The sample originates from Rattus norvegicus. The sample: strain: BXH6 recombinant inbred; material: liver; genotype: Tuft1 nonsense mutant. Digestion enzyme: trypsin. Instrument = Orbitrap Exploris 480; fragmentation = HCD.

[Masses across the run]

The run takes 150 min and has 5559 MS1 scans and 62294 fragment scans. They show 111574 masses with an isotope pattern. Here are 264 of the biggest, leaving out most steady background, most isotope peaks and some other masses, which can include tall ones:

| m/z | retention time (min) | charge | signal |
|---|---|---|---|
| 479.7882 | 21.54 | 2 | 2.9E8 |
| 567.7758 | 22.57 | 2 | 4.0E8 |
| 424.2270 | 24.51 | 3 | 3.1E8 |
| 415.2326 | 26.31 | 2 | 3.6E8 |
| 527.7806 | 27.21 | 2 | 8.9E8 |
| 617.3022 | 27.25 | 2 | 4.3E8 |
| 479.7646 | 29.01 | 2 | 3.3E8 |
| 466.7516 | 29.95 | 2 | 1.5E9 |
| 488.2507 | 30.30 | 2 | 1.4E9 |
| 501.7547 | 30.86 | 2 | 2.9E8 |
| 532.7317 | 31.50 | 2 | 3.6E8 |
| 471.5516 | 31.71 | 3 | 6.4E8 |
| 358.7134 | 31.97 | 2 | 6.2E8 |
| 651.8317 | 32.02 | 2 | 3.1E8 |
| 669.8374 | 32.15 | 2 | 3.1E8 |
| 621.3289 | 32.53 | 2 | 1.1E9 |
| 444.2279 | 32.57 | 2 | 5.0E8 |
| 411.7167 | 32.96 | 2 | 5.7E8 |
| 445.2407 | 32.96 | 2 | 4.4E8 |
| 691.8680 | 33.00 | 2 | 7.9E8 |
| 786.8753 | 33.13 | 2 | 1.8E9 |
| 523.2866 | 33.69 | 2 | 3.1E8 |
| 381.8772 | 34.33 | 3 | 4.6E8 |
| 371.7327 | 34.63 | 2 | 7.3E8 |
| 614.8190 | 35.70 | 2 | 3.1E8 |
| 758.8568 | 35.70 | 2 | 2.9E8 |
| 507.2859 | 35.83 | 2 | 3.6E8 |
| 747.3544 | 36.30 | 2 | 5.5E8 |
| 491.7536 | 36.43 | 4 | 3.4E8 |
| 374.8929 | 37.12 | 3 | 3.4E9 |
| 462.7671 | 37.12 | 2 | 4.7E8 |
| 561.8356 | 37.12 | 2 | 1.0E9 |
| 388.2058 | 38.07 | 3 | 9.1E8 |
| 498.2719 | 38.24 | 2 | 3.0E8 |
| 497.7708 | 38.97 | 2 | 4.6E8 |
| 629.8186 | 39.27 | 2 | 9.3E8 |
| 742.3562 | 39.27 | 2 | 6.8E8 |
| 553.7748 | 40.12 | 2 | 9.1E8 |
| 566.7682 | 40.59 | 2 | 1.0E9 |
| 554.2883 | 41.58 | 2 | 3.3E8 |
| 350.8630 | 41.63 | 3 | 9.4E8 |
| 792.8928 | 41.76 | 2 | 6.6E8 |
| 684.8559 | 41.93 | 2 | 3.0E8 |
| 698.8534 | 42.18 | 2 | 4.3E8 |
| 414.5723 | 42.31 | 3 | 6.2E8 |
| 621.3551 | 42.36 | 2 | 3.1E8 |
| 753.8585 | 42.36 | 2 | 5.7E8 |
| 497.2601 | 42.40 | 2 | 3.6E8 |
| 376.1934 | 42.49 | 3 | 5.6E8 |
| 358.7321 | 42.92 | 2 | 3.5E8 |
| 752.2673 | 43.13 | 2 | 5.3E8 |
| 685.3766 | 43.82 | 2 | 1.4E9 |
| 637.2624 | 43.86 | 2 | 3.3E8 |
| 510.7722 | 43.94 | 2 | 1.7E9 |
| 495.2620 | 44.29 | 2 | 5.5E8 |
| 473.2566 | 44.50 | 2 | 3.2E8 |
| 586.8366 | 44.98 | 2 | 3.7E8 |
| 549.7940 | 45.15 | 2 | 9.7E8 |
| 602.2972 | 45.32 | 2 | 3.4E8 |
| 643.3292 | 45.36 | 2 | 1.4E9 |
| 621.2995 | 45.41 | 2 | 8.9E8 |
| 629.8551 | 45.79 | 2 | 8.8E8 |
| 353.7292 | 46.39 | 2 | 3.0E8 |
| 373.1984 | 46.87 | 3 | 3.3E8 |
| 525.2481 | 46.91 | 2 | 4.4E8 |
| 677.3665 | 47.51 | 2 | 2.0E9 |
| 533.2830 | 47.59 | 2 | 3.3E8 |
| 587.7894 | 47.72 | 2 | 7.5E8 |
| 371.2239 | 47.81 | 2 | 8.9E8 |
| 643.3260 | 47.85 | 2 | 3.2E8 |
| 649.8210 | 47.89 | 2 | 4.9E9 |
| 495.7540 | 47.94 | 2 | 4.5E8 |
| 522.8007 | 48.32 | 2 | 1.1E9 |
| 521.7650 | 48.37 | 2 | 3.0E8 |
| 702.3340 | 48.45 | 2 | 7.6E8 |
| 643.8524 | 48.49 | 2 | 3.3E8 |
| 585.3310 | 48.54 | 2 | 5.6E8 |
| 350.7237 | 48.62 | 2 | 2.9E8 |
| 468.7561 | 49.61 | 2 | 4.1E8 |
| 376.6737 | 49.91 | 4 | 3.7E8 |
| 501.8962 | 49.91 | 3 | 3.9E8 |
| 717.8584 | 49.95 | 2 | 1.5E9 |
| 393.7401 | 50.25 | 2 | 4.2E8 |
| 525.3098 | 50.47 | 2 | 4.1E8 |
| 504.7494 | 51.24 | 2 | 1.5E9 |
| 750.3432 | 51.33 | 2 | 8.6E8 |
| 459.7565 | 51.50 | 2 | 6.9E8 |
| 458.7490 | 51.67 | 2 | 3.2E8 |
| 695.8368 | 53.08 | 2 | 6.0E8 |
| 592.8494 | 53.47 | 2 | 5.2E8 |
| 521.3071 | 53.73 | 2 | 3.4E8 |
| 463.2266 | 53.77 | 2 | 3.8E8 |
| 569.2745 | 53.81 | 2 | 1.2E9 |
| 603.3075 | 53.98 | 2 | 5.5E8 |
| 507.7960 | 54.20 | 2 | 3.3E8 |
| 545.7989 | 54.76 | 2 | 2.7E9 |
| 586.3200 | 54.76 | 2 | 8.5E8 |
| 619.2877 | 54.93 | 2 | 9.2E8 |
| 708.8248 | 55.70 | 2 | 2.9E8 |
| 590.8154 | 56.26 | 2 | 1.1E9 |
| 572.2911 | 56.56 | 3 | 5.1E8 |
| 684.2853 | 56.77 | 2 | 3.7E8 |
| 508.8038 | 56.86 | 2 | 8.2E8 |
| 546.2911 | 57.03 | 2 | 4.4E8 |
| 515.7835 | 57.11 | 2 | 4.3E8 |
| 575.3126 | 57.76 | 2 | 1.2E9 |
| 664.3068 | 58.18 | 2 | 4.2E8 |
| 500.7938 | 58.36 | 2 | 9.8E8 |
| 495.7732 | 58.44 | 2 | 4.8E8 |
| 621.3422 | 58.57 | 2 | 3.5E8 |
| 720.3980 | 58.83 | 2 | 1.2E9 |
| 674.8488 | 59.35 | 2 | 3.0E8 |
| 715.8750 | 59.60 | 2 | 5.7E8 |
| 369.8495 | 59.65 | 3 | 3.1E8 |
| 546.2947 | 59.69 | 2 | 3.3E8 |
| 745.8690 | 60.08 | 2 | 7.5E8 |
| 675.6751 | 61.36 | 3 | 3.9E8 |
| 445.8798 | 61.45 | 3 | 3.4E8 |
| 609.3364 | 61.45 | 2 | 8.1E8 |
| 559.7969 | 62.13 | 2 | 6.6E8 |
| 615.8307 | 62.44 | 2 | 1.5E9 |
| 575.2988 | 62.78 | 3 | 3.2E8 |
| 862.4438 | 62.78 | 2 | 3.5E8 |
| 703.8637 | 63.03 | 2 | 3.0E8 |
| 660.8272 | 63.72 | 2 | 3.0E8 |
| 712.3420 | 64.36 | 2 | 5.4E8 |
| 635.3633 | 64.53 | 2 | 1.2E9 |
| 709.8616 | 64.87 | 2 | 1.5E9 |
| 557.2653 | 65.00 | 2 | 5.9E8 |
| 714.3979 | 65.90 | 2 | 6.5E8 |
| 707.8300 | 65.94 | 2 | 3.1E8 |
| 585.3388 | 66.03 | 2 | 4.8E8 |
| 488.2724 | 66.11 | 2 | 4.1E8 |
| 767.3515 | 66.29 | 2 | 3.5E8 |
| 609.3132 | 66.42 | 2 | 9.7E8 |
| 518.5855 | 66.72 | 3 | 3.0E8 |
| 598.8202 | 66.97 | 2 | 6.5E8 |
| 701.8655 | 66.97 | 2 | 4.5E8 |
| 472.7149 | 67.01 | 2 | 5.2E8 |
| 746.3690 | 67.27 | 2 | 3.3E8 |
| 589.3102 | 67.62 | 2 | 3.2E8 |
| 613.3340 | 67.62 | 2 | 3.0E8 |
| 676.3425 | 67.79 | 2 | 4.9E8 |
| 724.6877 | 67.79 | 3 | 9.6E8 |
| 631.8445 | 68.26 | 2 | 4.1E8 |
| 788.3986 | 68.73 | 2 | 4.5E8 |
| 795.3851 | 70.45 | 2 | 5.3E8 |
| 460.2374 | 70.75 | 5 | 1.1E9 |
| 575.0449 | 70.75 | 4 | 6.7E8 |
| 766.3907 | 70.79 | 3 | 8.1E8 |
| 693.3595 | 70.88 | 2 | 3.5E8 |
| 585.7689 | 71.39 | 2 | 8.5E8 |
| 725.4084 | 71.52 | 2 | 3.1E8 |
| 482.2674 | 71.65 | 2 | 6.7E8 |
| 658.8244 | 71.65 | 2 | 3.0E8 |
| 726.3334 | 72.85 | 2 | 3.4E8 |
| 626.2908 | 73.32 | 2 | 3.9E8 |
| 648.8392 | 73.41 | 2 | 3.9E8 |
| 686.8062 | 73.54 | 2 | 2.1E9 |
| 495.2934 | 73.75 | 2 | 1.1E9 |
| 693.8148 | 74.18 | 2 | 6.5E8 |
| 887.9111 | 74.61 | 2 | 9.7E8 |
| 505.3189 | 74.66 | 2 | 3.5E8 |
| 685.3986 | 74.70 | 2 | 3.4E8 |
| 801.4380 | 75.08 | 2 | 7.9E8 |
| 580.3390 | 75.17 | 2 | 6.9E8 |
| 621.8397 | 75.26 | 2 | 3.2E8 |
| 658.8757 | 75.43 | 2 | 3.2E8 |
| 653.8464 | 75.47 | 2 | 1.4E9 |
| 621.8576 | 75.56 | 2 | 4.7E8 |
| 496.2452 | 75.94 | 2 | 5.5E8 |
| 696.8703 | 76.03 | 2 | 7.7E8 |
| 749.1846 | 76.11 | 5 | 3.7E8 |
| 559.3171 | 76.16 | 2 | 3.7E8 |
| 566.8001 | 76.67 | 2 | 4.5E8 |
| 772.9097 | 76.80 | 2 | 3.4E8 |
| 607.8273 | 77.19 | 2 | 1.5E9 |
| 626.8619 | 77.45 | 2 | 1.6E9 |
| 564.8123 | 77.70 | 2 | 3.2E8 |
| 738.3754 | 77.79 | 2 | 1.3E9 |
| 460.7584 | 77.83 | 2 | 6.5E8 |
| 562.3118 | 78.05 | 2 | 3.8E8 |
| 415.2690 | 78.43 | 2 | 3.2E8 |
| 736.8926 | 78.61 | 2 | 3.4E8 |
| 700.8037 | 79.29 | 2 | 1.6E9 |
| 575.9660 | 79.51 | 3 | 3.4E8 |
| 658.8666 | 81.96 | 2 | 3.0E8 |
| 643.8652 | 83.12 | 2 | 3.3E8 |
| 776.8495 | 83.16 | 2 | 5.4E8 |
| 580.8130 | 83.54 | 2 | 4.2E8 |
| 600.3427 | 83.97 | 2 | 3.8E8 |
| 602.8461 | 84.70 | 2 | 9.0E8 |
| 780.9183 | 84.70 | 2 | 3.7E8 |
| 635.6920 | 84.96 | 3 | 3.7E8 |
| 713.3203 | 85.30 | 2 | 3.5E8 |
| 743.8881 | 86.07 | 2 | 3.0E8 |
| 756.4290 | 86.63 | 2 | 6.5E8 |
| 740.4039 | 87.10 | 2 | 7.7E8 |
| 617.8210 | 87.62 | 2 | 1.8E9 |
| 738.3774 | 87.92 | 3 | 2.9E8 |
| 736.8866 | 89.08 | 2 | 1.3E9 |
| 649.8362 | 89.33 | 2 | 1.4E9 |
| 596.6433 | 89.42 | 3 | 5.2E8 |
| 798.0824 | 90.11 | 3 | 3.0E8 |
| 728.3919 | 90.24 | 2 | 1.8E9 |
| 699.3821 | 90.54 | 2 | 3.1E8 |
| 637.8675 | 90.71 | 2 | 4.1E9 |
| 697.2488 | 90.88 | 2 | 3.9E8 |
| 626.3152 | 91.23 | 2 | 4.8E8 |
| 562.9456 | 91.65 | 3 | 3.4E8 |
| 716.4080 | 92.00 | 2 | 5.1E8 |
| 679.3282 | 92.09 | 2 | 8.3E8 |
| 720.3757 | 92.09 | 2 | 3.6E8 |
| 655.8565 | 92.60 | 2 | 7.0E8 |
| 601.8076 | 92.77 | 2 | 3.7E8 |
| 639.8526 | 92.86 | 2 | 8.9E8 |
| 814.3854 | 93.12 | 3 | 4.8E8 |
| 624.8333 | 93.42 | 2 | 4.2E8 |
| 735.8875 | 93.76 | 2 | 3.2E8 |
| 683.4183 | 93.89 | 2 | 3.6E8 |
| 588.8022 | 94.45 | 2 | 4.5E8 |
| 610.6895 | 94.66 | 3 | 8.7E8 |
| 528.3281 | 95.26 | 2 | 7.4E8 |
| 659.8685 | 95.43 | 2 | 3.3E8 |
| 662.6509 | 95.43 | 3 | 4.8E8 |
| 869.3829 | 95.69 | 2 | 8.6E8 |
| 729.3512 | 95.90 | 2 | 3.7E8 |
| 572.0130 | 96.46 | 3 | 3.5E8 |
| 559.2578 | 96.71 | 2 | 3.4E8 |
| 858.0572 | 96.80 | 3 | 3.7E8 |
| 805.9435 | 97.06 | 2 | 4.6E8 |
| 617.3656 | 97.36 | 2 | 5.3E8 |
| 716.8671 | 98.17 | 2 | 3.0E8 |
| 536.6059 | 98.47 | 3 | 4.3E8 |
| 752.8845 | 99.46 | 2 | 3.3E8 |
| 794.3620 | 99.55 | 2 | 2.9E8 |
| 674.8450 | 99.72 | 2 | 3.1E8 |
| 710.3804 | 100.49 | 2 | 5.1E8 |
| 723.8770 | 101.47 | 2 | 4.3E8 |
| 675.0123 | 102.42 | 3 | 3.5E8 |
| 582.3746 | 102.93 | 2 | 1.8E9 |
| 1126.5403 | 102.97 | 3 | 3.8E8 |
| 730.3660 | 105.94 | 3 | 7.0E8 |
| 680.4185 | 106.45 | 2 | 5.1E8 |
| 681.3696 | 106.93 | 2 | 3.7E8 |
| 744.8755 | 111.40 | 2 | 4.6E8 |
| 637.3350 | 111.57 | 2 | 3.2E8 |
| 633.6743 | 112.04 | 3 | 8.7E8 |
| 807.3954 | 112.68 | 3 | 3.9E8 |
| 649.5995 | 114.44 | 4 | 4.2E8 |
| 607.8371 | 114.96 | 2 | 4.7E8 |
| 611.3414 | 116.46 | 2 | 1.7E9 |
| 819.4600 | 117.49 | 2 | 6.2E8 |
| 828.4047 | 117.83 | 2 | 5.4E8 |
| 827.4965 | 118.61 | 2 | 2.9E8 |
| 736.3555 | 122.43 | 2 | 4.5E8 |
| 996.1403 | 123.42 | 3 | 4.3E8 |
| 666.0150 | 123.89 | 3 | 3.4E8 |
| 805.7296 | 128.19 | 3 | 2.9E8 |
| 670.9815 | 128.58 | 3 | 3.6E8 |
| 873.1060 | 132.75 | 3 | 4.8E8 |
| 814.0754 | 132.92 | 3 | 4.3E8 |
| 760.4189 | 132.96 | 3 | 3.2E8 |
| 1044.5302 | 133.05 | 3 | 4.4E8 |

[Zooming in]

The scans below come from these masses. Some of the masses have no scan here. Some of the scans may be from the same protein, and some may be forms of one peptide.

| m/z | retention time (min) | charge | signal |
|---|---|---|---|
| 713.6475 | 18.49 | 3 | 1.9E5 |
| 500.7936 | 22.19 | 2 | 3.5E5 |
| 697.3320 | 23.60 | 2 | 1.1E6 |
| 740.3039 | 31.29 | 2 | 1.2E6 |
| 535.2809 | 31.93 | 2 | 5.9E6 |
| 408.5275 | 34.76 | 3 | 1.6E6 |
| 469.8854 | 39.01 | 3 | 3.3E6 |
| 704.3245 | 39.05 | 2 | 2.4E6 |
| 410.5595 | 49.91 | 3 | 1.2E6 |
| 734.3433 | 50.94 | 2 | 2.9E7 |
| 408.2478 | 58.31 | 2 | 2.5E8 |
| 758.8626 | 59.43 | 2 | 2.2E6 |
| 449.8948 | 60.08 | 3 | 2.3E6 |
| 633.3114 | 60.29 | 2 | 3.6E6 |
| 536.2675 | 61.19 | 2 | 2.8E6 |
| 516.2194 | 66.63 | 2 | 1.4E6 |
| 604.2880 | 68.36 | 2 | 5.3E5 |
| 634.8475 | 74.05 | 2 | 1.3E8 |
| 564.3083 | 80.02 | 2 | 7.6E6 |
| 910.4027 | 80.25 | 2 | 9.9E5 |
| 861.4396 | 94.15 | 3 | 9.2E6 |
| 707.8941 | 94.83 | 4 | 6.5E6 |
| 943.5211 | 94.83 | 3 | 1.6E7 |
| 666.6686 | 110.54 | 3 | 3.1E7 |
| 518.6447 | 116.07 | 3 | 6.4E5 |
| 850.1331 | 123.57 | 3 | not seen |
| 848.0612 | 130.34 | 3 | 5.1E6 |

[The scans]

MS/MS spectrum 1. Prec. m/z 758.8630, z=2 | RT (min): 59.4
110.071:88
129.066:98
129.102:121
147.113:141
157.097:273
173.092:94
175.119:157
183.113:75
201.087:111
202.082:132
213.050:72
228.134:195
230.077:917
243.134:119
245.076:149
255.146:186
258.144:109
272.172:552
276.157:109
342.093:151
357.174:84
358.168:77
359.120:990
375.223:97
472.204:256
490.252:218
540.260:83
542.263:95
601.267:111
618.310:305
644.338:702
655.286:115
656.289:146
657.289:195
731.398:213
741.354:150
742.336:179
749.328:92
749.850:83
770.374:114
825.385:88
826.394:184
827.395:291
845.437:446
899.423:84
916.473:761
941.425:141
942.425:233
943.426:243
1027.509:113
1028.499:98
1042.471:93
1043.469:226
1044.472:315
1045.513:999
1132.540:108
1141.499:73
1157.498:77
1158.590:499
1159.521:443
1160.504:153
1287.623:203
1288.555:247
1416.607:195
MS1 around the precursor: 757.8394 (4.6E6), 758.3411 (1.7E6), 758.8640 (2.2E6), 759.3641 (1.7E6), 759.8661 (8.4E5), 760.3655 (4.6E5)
Assigned peaks: y1 +K (147.113) | y2 +E (276.157) | y3 +V (375.223) | y4 +D (490.252) | y5 +Q (618.310) | y6 +I (731.398) | y7 +N (845.437) | y8 +A (916.473) | y9 +E (1045.513) | y10 +L (1158.590) | b2 +ND (230.077) | b3 +E (359.120) | b4 +L (472.204) | y1-H2O (129.102) | y2-H2O (258.144) | y9-H2O (1027.509) | y9-NH3 (1028.499) | b2-NH3 (213.050) | b3-NH3 (342.093) | a2 (202.082) | precursor-H2O++ (749.850) | int. EA-CO (173.092) | int. EA (201.087) | int. NI (228.134) | int. EL (243.134) | int. DE (245.076) | int. IQD (357.174)
Call: NDELEANIQDVEK
Match confidence: almost certain
Protein: High mobility group nucleosome-binding domain-containing protein 5 (Hmgn5, B4F777)

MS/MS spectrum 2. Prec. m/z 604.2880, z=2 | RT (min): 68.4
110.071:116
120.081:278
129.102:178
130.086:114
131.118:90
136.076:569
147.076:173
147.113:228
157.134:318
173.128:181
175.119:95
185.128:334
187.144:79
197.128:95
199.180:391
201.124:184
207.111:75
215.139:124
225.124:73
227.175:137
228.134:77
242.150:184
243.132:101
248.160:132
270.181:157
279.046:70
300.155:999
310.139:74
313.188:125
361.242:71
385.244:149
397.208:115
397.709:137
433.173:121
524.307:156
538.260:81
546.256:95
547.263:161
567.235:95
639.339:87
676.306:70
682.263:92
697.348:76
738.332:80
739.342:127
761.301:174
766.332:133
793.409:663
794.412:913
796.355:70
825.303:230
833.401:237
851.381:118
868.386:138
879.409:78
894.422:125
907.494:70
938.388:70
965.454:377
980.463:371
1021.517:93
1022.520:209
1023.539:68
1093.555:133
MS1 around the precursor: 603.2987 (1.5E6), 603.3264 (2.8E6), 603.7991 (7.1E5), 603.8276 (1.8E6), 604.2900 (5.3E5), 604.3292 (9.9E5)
Assigned peaks: y1 +R (175.119) | y5 (547.263) | y6 +E (676.306) | y7 +C(+45.99) (825.303) | y8 +I (938.388) | b3 +VGL (270.181) | y7-CH4SO (761.301) | a2 (129.102)
Call: VGLIC(+45.99)EGAPM(+15.99)R
Match confidence: highly likely
Protein: Aminomethyltransferase (Amt, Q5XI85)

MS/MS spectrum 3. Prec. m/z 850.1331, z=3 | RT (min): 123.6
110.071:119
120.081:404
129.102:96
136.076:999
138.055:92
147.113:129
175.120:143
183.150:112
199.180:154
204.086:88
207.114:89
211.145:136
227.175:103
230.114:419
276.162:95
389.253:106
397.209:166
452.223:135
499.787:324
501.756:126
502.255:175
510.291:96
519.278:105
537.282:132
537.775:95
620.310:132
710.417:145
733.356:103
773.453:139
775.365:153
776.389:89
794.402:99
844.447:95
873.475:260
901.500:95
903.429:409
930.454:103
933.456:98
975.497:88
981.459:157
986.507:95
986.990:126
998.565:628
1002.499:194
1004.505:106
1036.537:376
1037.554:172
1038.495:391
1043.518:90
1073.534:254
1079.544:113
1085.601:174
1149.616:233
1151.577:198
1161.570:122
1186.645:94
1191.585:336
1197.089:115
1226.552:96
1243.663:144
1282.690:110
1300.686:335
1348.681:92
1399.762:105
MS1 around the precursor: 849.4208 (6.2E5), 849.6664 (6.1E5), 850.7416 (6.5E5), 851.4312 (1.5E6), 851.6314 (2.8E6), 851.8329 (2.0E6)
Assigned peaks: y1 +R (175.120) | y2 +T (276.162) | y3 +I (389.253) | y7 (773.453) | y8 +Q (901.500) | y9 +P (998.565) | y9++ (499.787) | y10 +S (1085.601) | y11 +T (1186.645) | y12 +G (1243.663) | y13 +G (1300.686) | y14 +V (1399.762) | b7 (710.417) | b8 +Y (873.475) | b9 +Y (1036.537) | b10 +I (1149.616) | y13-H2O (1282.690) | precursor-NH3+++ (844.447) | int. PLIAD (510.291) | Imm-Y (136.076)
Call: TPLIADVYYIVGGTSPQEGVVITR
Match confidence: almost certain
Protein: N-acylethanolamine-hydrolyzing acid amidase (Naaa, Q5KTC7)

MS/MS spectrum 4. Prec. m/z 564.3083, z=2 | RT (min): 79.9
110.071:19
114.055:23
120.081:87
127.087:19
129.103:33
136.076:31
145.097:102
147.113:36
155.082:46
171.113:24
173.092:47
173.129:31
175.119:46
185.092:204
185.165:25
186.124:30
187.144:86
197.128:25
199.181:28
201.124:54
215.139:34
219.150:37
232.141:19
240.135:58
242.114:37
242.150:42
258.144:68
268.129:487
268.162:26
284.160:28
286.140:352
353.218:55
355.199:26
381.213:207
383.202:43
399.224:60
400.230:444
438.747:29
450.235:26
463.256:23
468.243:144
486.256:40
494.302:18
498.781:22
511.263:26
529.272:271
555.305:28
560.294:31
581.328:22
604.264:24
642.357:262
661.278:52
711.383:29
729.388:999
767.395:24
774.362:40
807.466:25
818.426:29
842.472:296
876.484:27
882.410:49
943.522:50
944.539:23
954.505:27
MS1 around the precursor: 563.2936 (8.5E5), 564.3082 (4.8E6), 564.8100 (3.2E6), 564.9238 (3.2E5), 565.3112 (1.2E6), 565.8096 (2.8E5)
Assigned peaks: y1 +R (175.119) | y2 +G (232.141) | y4 +PA (400.230) | y5 +E (529.272) | y6 +L (642.357) | y7 +S (729.388) | y8 +L (842.472) | y9 +T (943.522) | b1 +(+42.01)-A (114.055) | b2 +A (185.092) | b3 +T (286.140) | b4 +L (399.224) | b5 +S (486.256) | y4-NH3 (383.202) | y5-H2O (511.263) | y7-H2O (711.383) | y9-H2O++ (463.256) | y10-H2O++ (498.781) | b3-H2O (268.129) | b4-H2O (381.213) | b5-H2O (468.243) | b6-H2O (581.328) | a3 (258.144) | precursor-H2O++ (555.305) | int. AT-CO (145.097) | int. AT-H2O (155.082) | int. AT (173.092) | int. LS-CO (173.129) | int. TL-CO (187.144) | int. TL-H2O (197.128) | int. LS (201.124) | int. TL (215.139)
Call: (+42.01)-AATLSLEPAGR
Match confidence: almost certain
Protein: Acyl-CoA thioesterase 4 (Acot4, D3ZIQ1)

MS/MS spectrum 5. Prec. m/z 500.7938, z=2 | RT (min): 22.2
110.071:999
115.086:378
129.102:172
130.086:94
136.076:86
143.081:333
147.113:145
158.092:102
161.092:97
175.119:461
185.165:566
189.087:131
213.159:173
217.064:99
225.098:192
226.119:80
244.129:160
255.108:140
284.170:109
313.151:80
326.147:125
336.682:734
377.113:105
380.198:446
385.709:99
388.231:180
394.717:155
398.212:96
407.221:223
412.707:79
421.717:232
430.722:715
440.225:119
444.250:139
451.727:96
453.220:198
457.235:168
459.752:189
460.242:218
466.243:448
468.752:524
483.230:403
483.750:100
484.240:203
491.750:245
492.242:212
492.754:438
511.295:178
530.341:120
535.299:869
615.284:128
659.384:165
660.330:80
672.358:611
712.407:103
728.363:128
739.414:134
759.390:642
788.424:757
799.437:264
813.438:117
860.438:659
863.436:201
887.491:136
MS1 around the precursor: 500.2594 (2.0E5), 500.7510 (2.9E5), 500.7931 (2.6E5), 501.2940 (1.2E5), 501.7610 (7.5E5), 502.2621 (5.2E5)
Assigned peaks: y1 +K (147.113) | y4 +INR (530.341) | y5 +E (659.384) | y6 +E (788.424) | y6++ (394.717) | y7 +V (887.491) | y7++ (444.250) | b2 +IV (213.159) | y1-H2O (129.102) | y1-NH3 (130.086) | y6-H2O++ (385.709) | a2 (185.165)
Call: IVEEINRK
Match confidence: almost certain
Protein: FERM domain containing kindlin 3 (Fermt3, B2GVB9)
Likely co-fragmented peptide: AATSHFNVR/2 at m/z 501.76, with b2 (143.081) | y1 (175.119) | b3 (244.129) | y3 (388.231) | y4 (535.299) | b6 (615.284) | y5 (672.358) | y6 (759.390) | y7 (860.438)

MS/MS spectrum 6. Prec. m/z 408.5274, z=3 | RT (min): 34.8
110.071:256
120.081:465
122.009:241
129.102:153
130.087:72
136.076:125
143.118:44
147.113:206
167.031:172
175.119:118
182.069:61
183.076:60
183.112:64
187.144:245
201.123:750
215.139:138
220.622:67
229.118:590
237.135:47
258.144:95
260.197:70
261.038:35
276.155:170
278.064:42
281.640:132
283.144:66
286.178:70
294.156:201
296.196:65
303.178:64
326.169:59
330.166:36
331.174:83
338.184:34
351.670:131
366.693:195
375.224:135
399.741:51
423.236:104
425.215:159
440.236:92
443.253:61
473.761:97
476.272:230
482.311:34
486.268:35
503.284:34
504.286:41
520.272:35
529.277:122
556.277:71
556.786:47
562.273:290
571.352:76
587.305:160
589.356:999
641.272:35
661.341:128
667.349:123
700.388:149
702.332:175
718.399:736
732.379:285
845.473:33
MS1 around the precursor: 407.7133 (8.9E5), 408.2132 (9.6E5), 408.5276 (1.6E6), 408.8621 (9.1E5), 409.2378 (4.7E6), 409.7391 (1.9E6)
Assigned peaks: y1 +R (175.119) | y2 +Y (338.184) | y3 +S (425.215) | y4 +H (562.273) | y4++ (281.640) | y5 +V (661.341) | y5++ (331.174) | y6 +A (732.379) | y6++ (366.693) | y7++ +L (423.236) | y8++ +T (473.761) | b2 +C(+45.99)Q (278.064) | y9-NH3++ (529.277) | b2-NH3 (261.038) | a1 (122.009) | int. TLA (286.178) | Imm-H (110.071) | Imm-Y (136.076)
Call: C(+45.99)QTLAVHSYR
Match confidence: almost certain
Protein: Coagulation factor XII (F12, D3ZTE0)

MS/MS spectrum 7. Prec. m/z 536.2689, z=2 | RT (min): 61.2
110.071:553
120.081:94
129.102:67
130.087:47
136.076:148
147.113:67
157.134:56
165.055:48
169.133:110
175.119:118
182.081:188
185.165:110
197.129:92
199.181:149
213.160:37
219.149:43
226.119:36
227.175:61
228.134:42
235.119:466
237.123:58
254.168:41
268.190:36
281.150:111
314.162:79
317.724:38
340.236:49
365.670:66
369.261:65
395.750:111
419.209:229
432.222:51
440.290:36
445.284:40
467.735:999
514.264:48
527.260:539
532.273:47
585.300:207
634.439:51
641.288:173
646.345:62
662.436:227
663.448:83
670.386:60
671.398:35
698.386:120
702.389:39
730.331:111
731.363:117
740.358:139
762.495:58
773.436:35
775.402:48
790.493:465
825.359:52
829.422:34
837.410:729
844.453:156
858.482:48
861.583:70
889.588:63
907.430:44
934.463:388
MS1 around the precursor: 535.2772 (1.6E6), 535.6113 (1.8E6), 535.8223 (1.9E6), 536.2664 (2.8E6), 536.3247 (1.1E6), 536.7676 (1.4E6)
Assigned peaks: y1 +R (175.119) | y5 (641.288) | y6 +V (740.358) | y7 +P (837.410) | y7++ (419.209) | y8 +P (934.463) | y8++ (467.735) | b2 +HP (235.119) | b3-H2O (314.162) | precursor-H2O++ (527.260) | int. PV-CO (169.133) | int. PV (197.129) | Imm-H (110.071) | Imm-F (120.081)
Call: HPPVFGLC(+45.99)R
Match confidence: highly likely
Protein: Histidine-rich glycoprotein (Hrg, Q99PS8)
Likely co-fragmented peptide: RDEIAIMETINNGK/3 at m/z 535.28, with y1 (147.113) | y4 (432.222) | b4 (514.264) | b5 (585.300) | b6 (698.386) | b7 (829.422)

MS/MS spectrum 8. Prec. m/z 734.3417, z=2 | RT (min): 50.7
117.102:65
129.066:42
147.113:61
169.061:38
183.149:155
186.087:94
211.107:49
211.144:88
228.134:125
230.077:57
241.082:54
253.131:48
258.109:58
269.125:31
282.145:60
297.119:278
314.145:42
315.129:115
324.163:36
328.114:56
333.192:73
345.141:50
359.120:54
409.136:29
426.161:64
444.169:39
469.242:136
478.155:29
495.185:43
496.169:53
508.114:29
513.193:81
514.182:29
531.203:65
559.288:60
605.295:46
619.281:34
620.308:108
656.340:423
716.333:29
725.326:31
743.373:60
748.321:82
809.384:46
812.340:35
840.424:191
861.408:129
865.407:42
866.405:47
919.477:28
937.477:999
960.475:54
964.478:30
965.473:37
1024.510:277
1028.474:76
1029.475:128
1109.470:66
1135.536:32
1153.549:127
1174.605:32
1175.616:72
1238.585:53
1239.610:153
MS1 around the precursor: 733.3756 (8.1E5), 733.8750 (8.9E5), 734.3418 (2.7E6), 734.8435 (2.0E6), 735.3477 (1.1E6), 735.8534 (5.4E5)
Assigned peaks: y1 +K (147.113) | y2 +W (333.192) | y4 +PE (559.288) | y5 +P (656.340) | y6 +S (743.373) | y7 +P (840.424) | y8 +P (937.477) | y8++ (469.242) | y9 +S (1024.510) | y10 +E (1153.549) | b3 +EGQ (315.129) | b4 +E (444.169) | b5 +S (531.203) | b8 +PPS (812.340) | y10-H2O (1135.536) | b2-H2O (169.061) | b3-H2O (297.119) | b4-H2O (426.161) | b5-H2O (513.193) | b5-NH3 (514.182) | int. GQ (186.087) | int. QE (258.109) | int. SPP (282.145) | int. QES (345.141) | int. PPSPPE (605.295)
Call: EGQESPPSPPEWK
Match confidence: almost certain
Protein: Dimethylglycine dehydrogenase, mitochondrial (Dmgdh, Q63342)

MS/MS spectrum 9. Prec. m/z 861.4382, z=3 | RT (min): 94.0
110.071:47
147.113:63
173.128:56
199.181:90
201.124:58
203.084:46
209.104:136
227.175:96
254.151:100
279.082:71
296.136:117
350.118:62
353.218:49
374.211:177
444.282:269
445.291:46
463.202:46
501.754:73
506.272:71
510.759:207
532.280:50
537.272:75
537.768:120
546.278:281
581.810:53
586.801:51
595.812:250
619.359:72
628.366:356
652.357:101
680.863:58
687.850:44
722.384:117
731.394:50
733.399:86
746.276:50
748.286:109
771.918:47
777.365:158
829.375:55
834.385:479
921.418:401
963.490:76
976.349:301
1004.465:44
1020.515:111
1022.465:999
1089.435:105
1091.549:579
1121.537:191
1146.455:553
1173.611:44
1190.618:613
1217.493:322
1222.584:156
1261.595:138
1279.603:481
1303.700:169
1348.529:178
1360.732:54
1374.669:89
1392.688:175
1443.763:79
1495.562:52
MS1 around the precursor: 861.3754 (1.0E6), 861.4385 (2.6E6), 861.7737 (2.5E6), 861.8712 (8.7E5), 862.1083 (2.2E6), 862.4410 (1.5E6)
Assigned peaks: y1 +K (147.113) | y4 +PSL (444.282) | y6 +PS (628.366) | y7 +C(+45.99) (777.365) | y8 +G (834.385) | y9 +S (921.418) | y10 +T (1022.465) | y11 +V (1121.537) | y12 +T (1222.584) | y13 +G (1279.603) | y14 +I (1392.688) | b2 +AH (209.104) | b3 +S (296.136) | b5 +PI (506.272) | b6 +L (619.359) | b7 +N (733.399) | b9 +TE (963.490) | b10 +G (1020.515) | b10++ (510.759) | b11 +A (1091.549) | b11++ (546.278) | b12 +V (1190.618) | b12++ (595.812) | b13 +I (1303.700) | b13++ (652.357) | b14 +G (1360.732) | b14++ (680.863) | b15++ +T (731.394) | y13-H2O (1261.595) | y14-H2O (1374.669) | b10-H2O++ (501.754) | b11-H2O++ (537.272) | b11-NH3++ (537.768) | b12-H2O++ (586.801) | b15-H2O (1443.763) | b15-H2O++ (722.384) | b16-H2O++ (771.918) | int. TV-CO (173.128) | int. TV (201.124) | Imm-H (110.071)
Call: AHSPILNTEGAVIGTVTSGC(+45.99)PSPSLK
Match confidence: almost certain
Protein: Aminomethyltransferase (Amt, Q5XI85)
Likely co-fragmented peptide: LLM(+15.99)MAGIDDC(+45.99)YTSAR/2 at m/z 861.37, with b2 (227.175) | b3 (374.211) | y8 (976.349) | y9 (1089.435) | y10 (1146.455) | y11 (1217.493) | y12 (1348.529) | y13 (1495.562)

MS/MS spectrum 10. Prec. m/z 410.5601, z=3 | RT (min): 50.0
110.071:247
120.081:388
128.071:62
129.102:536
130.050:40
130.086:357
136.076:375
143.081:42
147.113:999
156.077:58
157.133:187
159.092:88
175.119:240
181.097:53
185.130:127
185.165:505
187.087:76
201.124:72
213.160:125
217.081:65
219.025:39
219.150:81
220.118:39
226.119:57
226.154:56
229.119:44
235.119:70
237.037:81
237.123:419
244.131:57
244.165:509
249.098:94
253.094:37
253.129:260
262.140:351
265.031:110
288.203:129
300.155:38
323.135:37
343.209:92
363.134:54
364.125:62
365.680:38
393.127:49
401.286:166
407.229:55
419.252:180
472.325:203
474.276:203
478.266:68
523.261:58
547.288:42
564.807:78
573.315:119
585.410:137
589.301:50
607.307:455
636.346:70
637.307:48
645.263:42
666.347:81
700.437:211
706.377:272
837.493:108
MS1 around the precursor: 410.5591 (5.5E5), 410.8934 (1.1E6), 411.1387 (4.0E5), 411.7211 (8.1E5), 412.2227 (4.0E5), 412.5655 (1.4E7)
Assigned peaks: y1 +R (175.119) | y2 +L (288.203) | y3 +L (401.286) | y4 +A (472.325) | y5 +L (585.410) | y6 +D (700.437) | y7 +H (837.493) | y7++ (419.252) | y9++ +YQ (564.807) | b5 (645.263) | b5++ (323.135) | y8-H2O++ (474.276) | a2 (237.123) | int. DLA (300.155) | Imm-H (110.071) | Imm-Y (136.076)
Call: TYQHDLALLR
Match confidence: almost certain
Protein: Coagulation factor XII (F12, D3ZTE0)

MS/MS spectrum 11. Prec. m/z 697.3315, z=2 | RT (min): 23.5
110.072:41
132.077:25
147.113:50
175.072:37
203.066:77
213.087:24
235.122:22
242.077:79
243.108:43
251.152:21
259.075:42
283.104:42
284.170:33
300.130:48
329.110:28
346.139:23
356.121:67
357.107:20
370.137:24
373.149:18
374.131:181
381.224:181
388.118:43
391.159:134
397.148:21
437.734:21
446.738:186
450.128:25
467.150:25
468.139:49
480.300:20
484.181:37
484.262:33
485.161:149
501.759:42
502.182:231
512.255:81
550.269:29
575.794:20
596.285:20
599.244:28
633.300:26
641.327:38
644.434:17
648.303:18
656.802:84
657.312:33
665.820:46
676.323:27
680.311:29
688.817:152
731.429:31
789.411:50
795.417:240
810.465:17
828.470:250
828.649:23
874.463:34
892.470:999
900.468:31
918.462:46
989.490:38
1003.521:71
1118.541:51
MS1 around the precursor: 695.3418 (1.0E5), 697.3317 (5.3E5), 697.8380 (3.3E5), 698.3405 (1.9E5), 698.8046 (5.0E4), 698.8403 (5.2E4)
Assigned peaks: y1 +K (147.113) | y2 +H (284.170) | y3 +P (381.224) | y4 +V (480.300) | y7 +PAM(+15.99) (795.417) | y8 +P (892.470) | y8++ (446.738) | b2 +DS (203.066) | b4 +GN (374.131) | b5 +Q (502.182) | b6 +P (599.244) | y8-CH4SO (828.470) | b3-H2O (242.077) | b4-H2O (356.121) | b4-NH3 (357.107) | b5-H2O (484.181) | b5-NH3 (485.161) | a2 (175.072) | precursor-NH3++ (688.817) | int. NQ (243.108) | int. GNQ (300.130) | int. PPAM(+15.99)V (512.255) | Imm-H (110.072)
Call: DSGNQPPAM(+15.99)VPHK
Match confidence: almost certain
Protein: Glutathione S-transferase kappa 1 (Gstk1, P24473)

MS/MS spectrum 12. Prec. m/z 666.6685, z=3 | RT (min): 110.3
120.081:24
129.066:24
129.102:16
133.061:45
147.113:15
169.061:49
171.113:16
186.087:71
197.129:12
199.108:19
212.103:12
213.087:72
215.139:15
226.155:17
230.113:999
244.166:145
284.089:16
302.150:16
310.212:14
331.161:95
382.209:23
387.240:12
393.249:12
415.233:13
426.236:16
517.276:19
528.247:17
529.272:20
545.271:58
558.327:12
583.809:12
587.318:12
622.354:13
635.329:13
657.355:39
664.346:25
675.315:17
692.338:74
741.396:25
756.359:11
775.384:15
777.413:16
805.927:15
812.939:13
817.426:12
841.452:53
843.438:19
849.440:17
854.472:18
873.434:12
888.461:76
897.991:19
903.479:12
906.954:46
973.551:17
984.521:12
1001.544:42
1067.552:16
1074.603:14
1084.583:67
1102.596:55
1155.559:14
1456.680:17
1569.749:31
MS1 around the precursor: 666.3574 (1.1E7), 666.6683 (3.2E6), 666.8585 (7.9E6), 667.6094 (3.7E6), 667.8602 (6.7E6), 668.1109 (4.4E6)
Assigned peaks: y1 +K (147.113) | y2 +P (244.166) | y8 (903.479) | y10 +DH (1155.559) | y14++ (805.927) | y15++ +S (849.440) | y16++ +D (906.954) | b2 +GQ (186.087) | y1-H2O (129.102) | y2-H2O (226.155) | b2-NH3 (169.061) | b3-NH3 (284.089)
Call: GQDSTQLLDHLC(+45.99)ANVIPK
Match confidence: highly likely
Protein: Dimethylglycine dehydrogenase, mitochondrial (Dmgdh, Q63342)

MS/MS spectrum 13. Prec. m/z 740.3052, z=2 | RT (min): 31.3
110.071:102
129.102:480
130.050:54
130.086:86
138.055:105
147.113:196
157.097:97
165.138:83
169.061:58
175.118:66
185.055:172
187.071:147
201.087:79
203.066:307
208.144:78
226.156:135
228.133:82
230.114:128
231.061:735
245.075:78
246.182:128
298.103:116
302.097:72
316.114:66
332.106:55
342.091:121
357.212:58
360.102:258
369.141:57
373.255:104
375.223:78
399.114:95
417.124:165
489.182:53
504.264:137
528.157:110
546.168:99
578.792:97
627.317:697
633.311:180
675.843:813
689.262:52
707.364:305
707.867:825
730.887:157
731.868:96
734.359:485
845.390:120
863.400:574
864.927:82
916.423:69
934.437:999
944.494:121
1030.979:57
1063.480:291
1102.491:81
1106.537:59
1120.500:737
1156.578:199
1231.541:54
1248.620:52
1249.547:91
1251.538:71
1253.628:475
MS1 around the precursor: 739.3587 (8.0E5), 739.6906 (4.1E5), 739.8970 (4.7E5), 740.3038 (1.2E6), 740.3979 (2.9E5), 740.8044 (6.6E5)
Assigned peaks: y1 +K (147.113) | y2 +V (246.182) | y3 +E (375.223) | y4 +E (504.264) | y5 +E (633.311) | y6 +T (734.359) | y7 +E (863.400) | y8 +A (934.437) | y9 +E (1063.480) | y10 +G (1120.500) | y11 +E (1249.547) | b2 +DD (231.061) | b3 +E (360.102) | b4 +G (417.124) | b5 +E (546.168) | y1-H2O (129.102) | y1-NH3 (130.086) | y3-H2O (357.212) | y7-H2O (845.390) | y8-H2O (916.423) | y10-H2O (1102.491) | y11-H2O (1231.541) | b3-H2O (342.091) | b4-H2O (399.114) | b5-H2O (528.157) | a2 (203.066) | a3 (332.106) | int. EG-H2O (169.061) | int. EG (187.071) | int. EA (201.087) | int. DE (245.075) | int. EGE-H2O (298.103) | int. DEG (302.097) | int. EGE (316.114) | int. ETEE (489.182)
Call: DDEGEAETEEEVK
Match confidence: almost certain
Protein: High mobility group nucleosome-binding domain-containing protein 5 (Hmgn5, B4F777)

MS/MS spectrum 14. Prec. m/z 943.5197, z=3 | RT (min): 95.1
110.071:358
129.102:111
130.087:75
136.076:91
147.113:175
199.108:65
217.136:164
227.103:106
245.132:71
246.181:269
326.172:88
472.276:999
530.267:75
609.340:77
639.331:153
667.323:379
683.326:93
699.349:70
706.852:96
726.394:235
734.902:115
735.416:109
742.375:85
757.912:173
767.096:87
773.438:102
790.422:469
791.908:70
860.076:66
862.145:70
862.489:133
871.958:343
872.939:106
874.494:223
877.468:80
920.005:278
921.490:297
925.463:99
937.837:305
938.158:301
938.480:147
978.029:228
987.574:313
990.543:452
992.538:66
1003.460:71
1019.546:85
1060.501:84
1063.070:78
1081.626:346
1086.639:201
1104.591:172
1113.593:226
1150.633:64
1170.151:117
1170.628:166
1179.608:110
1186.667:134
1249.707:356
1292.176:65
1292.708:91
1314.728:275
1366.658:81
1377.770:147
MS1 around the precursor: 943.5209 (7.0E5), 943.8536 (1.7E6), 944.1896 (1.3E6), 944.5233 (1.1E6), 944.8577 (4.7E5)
Assigned peaks: y1 +K (147.113) | y2 +V (246.181) | y4 +PE (472.276) | y7 +STI (773.438) | y8 +T (874.494) | y9 +I (987.574) | y10 +V (1086.639) | y11 +Y (1249.707) | y12 +Q (1377.770) | y13++ +H (757.912) | y16++ +PVQ (920.005) | y19++ +PLI (1081.626) | y23++ (1292.708) | y23+++ (862.145) | b2 +MI (245.132) | b5 +GLD (530.267) | b6 +H (667.323) | b8 +PL (877.468) | b9 +I (990.543) | b11 +PV (1186.667) | b12 +Q (1314.728) | b13++ +H (726.394) | b14++ +Q (790.422) | b15++ +Y (871.958) | b16++ +V (921.490) | b17++ +I (978.029) | b23++ (1292.176) | y1-H2O (129.102) | y1-NH3 (130.087) | b18-H2O++ (1019.546) | b19-H2O++ (1063.070) | b20-H2O++ (1113.593) | b21-NH3++ (1170.628) | a2 (217.136) | a6 (639.331) | precursor-NH3+++ (937.837) | int. PE-CO (199.108) | int. PE (227.103) | int. PEV (326.172) | Imm-H (110.071) | Imm-Y (136.076)
Call: MIGLDHPLIPVQHQYVITSTIPEVK
Match confidence: almost certain
Protein: a variant or close relative of Dimethylglycine dehydrogenase, mitochondrial (Dmgdh, Q63342)

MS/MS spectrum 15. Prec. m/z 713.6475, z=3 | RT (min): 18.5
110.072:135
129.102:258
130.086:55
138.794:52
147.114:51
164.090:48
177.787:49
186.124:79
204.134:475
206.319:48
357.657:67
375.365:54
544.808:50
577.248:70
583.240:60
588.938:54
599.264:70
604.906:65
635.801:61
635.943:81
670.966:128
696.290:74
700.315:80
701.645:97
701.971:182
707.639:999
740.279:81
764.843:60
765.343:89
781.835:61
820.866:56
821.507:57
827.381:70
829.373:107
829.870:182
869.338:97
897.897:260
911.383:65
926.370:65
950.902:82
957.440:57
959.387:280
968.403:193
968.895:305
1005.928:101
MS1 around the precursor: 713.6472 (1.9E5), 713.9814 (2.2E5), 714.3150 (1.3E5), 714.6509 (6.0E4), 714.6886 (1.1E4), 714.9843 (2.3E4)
Assigned peaks: y1 +K (147.114) | y2 +G (204.134) | y5 +EED (577.248) | y6++ +H (357.657) | y7 +L (827.381) | y11++ (635.801) | y12++ +E (700.315) | y13++ +E (764.843) | y14++ +E (829.373) | y15++ +H (897.897) | b6 (740.279) | b7 +E (869.338) | b13++ (781.835) | b16++ +EED (968.403) | y1-H2O (129.102) | y1-NH3 (130.086) | y2-H2O (186.124) | y6-H2O (696.290) | y14-NH3++ (820.866) | b10-H2O++ (583.240) | b16-H2O++ (959.387) | precursor-H2O+++ (707.639) | Imm-H (110.072) | y13++ 13C (765.343) | y14++ 13C (829.870)
Call: ESQHEEEGKEELHEEDGK
Match confidence: almost certain
Protein: High mobility group nucleosome-binding domain-containing protein 5 (Hmgn5, B4F777)

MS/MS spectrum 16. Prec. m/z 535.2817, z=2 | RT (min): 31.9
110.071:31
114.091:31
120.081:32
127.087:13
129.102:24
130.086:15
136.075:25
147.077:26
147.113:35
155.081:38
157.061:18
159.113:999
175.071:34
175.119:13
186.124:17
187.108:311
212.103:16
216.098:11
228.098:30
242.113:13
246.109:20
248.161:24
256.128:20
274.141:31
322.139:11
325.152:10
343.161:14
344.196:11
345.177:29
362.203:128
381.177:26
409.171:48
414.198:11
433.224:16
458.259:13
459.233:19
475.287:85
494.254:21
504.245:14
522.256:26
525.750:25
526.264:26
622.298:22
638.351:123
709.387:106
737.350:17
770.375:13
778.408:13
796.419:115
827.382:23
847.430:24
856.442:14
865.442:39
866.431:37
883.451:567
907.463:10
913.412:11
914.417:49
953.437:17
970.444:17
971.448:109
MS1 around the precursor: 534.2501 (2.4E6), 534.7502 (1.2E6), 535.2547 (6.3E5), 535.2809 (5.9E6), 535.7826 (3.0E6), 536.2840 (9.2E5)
Assigned peaks: y1 +K (147.113) | y2 +T (248.161) | y3 +N (362.203) | y4 +I (475.287) | y5 +Y (638.351) | y6 +A (709.387) | y7 +S (796.419) | y8 +S (883.451) | b2 +SV (187.108) | b3 +S (274.141) | y1-H2O (129.102) | y1-NH3 (130.086) | y3-H2O (344.196) | y3-NH3 (345.177) | y4-NH3 (458.259) | y7-H2O (778.408) | y8-H2O (865.442) | y8-NH3 (866.431) | y8-H2O++ (433.224) | b3-H2O (256.128) | b4-H2O (343.161) | b5-H2O (414.198) | a2 (159.113) | int. SS-CO (147.077) | int. SS-H2O (157.061) | int. SS (175.071) | int. NT (216.098) | int. SSA-H2O (228.098) | int. SSA (246.109) | int. SAY (322.139) | int. SSAY (409.171) | Imm-Y (136.075)
Call: SVSSAYINTK
Match confidence: almost certain
Protein: Histidine-rich glycoprotein (Hrg, Q99PS8)

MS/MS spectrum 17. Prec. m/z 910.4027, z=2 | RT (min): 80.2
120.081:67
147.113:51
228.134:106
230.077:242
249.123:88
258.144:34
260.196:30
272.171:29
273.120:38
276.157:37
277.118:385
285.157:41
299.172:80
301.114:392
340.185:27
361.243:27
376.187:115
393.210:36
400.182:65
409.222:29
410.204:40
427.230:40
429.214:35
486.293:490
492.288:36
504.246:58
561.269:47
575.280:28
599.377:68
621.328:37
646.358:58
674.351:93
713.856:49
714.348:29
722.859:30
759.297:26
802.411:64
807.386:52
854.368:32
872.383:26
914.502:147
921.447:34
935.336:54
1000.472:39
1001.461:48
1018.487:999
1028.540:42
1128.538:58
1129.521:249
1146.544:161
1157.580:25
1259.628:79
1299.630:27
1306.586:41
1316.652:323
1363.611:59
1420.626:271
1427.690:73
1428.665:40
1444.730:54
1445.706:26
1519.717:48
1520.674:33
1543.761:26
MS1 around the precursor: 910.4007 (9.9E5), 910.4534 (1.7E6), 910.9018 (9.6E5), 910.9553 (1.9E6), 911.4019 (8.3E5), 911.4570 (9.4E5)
Assigned peaks: y1 +K (147.113) | y2 +E (276.157) | y4 +PI (486.293) | y5 +I (599.377) | y8 +PSM (914.502) | y9 +N (1028.540) | y10 +E (1157.580) | y11 +C(+45.99) (1306.586) | y12 +G (1363.611) | y13 +G (1420.626) | b2 +ND (230.077) | b3 +A (301.114) | b4 +V (400.182) | y2-H2O (258.144) | a3 (273.120) | int. AVG (228.134) | int. AVGG (285.157) | int. PIE (340.185) | int. PSMI (429.214)
Call: NDAVGGC(+45.99)ENPSMIPIEK
Match confidence: almost certain
Protein: Acyl-CoA thioesterase 4 (Acot4, D3ZIQ1)

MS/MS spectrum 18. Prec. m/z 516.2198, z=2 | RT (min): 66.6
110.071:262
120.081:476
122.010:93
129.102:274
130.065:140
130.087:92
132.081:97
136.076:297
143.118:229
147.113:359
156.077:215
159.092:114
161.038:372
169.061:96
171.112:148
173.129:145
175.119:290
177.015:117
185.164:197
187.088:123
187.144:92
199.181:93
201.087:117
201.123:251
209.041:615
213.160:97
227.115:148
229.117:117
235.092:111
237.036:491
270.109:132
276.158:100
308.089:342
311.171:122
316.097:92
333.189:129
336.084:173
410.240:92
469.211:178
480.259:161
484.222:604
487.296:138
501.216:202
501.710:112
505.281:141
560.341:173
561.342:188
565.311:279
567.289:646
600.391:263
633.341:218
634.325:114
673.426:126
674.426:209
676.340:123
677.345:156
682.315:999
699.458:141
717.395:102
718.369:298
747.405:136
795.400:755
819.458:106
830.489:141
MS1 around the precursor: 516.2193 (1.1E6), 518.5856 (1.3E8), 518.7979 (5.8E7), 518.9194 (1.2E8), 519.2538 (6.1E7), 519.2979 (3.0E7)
Assigned peaks: y1 +R (175.119) | y3 +AS (333.189) | y4 +F (480.259) | y5 +S (567.289) | y6 +D (682.315) | y7 +L (795.400) | b2 +SC(+45.99) (237.036) | a2 (209.041) | Imm-F (120.081)
Call: SC(+45.99)LDSFASR
Match confidence: almost certain
Protein: Chaperone Ric-8A (Ric8a, Q80ZG1)

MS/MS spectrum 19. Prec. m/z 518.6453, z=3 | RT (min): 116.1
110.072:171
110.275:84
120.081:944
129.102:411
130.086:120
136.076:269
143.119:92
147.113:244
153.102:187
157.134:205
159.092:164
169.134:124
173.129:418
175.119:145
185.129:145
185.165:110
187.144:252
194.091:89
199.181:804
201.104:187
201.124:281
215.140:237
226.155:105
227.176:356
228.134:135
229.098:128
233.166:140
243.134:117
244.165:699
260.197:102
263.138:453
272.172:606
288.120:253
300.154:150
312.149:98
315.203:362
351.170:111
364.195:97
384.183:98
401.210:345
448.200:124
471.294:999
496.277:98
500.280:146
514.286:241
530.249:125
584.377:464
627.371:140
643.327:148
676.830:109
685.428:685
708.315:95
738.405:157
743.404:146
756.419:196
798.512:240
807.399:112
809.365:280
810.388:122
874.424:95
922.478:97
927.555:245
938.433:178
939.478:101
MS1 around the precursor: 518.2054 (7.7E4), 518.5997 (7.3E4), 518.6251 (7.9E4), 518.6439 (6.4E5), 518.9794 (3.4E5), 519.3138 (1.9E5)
Assigned peaks: y1 +K (147.113) | y2 +P (244.165) | y3 +A (315.203) | y5 +GV (471.294) | y6 +L (584.377) | y7 +T (685.428) | y8 +L (798.512) | y9 +E (927.555) | b2 +LL (227.176) | b5 +TDA (514.286) | b6 +L (627.371) | b7 +E (756.419) | y1-H2O (129.102) | y1-NH3 (130.086) | y2-H2O (226.155) | b5-H2O (496.277) | b7-H2O (738.405) | a2 (199.181) | int. GVA (228.134) | int. TDA (288.120) | int. DAL (300.154)
Call: LLTDALELTLGVAPK
Match confidence: almost certain
Protein: Chaperone Ric-8A (Ric8a, Q80ZG1)

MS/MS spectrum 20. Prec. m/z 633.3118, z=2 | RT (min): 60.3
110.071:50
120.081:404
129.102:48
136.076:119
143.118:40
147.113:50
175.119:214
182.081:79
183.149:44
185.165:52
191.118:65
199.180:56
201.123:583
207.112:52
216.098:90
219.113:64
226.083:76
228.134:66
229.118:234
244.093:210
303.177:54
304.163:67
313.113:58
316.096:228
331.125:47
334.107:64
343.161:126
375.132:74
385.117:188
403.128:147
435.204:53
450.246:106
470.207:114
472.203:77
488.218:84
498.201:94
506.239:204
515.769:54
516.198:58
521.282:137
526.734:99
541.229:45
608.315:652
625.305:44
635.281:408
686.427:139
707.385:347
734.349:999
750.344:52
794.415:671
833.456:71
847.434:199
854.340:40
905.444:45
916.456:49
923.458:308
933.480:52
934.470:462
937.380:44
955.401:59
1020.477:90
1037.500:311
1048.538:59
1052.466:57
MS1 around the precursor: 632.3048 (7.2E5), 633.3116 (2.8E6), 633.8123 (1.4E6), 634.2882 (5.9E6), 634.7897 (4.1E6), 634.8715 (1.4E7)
Assigned peaks: y1 +R (175.119) | y2 +Q (303.177) | y3 +F (450.246) | y4 +A (521.282) | y5 +S (608.315) | y6 +V (707.385) | y7 +S (794.415) | y8 +E (923.458) | y9 +N (1037.500) | b2 +DL (229.118) | b3 +N (343.161) | b4 +E (472.203) | y8-H2O (905.444) | y9-NH3 (1020.477) | b5-H2O (541.229) | a2 (201.123) | int. AF-CO (191.118) | int. NE-CO (216.098) | int. AF (219.113) | int. NE-H2O (226.083) | int. LN (228.134) | int. NE (244.093) | int. NES-H2O (313.113) | int. NES (331.125) | Imm-F (120.081)
Call: DLNESVSAFQR
Match confidence: almost certain
Protein: V-type proton ATPase subunit a (Tcirg1, A0A8I5ZND3)
Likely co-fragmented peptide: EGM(+15.99)SIVEAMER/2 at m/z 634.29, with y2 (304.163) | b3 (334.107) | y3 (435.204) | y4 (506.239) | y5 (635.281) | y6 (734.349) | y7 (847.434) | y8 (934.470)

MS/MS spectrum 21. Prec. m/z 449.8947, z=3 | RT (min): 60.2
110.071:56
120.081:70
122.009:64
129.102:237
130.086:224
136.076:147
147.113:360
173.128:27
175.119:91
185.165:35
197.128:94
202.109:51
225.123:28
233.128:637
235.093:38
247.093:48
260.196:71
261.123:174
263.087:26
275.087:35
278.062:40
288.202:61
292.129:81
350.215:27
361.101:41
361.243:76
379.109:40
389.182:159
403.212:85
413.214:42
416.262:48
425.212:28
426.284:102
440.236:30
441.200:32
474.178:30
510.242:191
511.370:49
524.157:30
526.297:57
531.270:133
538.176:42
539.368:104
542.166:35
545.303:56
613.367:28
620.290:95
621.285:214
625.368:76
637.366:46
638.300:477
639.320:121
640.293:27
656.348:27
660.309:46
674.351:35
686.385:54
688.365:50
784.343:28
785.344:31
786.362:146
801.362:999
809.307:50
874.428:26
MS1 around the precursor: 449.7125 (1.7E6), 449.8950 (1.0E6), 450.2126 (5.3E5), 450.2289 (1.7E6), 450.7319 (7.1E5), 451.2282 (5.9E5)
Assigned peaks: y1 +R (175.119) | y3 +PM (403.212) | y3++ (202.109) | y5 +GA (531.270) | y6 +E (660.309) | y7 +C(+45.99) (809.307) | b4 (426.284) | b5 +I (539.368) | b6 +C(+45.99) (688.365) | b8 +EG (874.428) | b2-NH3++ (120.081) | a5 (511.370)
Call: RVGLIC(+45.99)EGAPMR
Match confidence: highly likely
Protein: Aminomethyltransferase (Amt, Q5XI85)

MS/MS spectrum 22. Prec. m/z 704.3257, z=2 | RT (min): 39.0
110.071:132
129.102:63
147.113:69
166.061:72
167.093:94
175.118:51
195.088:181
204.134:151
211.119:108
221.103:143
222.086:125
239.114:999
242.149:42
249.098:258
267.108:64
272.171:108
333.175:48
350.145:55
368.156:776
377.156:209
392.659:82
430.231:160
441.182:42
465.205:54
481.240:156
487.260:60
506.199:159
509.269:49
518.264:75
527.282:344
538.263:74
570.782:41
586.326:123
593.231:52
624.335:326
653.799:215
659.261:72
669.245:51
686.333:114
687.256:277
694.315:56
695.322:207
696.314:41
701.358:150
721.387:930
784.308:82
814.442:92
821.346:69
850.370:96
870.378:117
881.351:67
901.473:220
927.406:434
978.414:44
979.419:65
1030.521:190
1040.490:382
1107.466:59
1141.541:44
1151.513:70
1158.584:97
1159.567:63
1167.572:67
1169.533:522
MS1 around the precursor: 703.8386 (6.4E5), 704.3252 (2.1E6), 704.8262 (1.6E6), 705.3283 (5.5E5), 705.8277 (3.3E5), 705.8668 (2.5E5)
Assigned peaks: y1 +K (147.113) | y2 +G (204.134) | y3 +E (333.175) | y4 +P (430.231) | y5 +P (527.282) | y6 +P (624.335) | y7 +P (721.387) | y8 +C(+45.99) (870.378) | y9 +G (927.406) | y10 +I (1040.490) | y11 +E (1169.533) | y12++ +H (653.799) | b2 +TH (239.114) | b3 +E (368.156) | b4 +I (481.240) | b5 +G (538.263) | b6 +C(+45.99) (687.256) | b7 +P (784.308) | b7++ (392.659) | b8++ +P (441.182) | b9 +P (978.414) | y1-H2O (129.102) | y5-H2O (509.269) | y11-H2O (1151.513) | b2-H2O (221.103) | b3-H2O (350.145) | b6-H2O (669.245) | a2 (211.119) | a6 (659.261) | precursor-H2O++ (695.322) | int. HE-H2O (249.098) | int. HE (267.108) | int. PPPPE (518.264) | Imm-H (110.071)
Call: THEIGC(+45.99)PPPPEGK
Match confidence: almost certain
Protein: Histidine-rich glycoprotein (Hrg, Q99PS8)

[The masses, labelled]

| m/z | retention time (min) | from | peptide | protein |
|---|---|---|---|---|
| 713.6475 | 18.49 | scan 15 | ESQHEEEGKEELHEEDGK | Hmgn5 |
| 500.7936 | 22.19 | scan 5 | IVEEINRK | Fermt3 |
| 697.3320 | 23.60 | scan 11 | DSGNQPPAM(+15.99)VPHK | Gstk1 |
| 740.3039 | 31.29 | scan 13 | DDEGEAETEEEVK | Hmgn5 |
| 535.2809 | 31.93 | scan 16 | SVSSAYINTK | Hrg |
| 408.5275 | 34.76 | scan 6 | C(+45.99)QTLAVHSYR | F12 |
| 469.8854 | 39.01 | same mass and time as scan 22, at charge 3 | THEIGC(+45.99)PPPPEGK | Hrg |
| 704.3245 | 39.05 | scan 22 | THEIGC(+45.99)PPPPEGK | Hrg |
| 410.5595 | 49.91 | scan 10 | TYQHDLALLR | F12 |
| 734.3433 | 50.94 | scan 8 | EGQESPPSPPEWK | Dmgdh |
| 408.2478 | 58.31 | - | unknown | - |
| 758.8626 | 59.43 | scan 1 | NDELEANIQDVEK | Hmgn5 |
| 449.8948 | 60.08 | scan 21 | RVGLIC(+45.99)EGAPMR | Amt |
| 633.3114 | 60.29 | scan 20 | DLNESVSAFQR | Tcirg1 |
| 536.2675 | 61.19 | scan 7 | HPPVFGLC(+45.99)R | Hrg |
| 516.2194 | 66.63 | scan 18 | SC(+45.99)LDSFASR | Ric8a |
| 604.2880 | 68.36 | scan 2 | VGLIC(+45.99)EGAPM(+15.99)R | Amt |
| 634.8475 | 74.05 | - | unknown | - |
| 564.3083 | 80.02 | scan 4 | (+42.01)-AATLSLEPAGR | Acot4 |
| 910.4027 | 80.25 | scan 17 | NDAVGGC(+45.99)ENPSMIPIEK | Acot4 |
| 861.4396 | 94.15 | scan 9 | AHSPILNTEGAVIGTVTSGC(+45.99)PSPSLK | Amt |
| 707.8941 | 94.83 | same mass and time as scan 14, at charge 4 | MIGLDHPLIPVQHQYVITSTIPEVK | a variant or close relative of Dmgdh |
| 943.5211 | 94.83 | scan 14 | MIGLDHPLIPVQHQYVITSTIPEVK | a variant or close relative of Dmgdh |
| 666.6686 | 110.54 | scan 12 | GQDSTQLLDHLC(+45.99)ANVIPK | Dmgdh |
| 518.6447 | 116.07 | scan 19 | LLTDALELTLGVAPK | Ric8a |
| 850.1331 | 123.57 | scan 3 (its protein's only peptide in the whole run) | TPLIADVYYIVGGTSPQEGVVITR | Naaa (rests on one peptide) |
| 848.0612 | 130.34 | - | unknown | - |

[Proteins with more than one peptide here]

- Scans 1, 13 and 15: 3 peptides of High mobility group nucleosome-binding domain-containing protein 5 (Hmgn5, B4F777). These scans cover residues 122-134, 198-210 and 235-252 of its 429 residues.
- Scans 2, 9 and 21: 3 peptides of Aminomethyltransferase (Amt, Q5XI85). These scans cover residues 320-357 of its 403 residues.
- Scans 4 and 17: 2 peptides of Acyl-CoA thioesterase 4 (Acot4, D3ZIQ1). These scans cover residues 72-82 and 367-383 of its 491 residues.
- Scans 6 and 10: 2 peptides of Coagulation factor XII (F12, D3ZTE0). These scans cover residues 420-429 and 438-447 of its 595 residues.
- Scans 7, 16 and 22: 3 peptides of Histidine-rich glycoprotein (Hrg, Q99PS8). These scans cover residues 128-137, 209-217 and 283-295 of its 525 residues.
- Scans 8, 12 and 14: 3 peptides of Dimethylglycine dehydrogenase, mitochondrial (Dmgdh, Q63342) or of its close relatives.
- Scans 18 and 19: 2 peptides of Chaperone Ric-8A (Ric8a, Q80ZG1). These scans cover residues 78-86 and 191-205 of its 530 residues.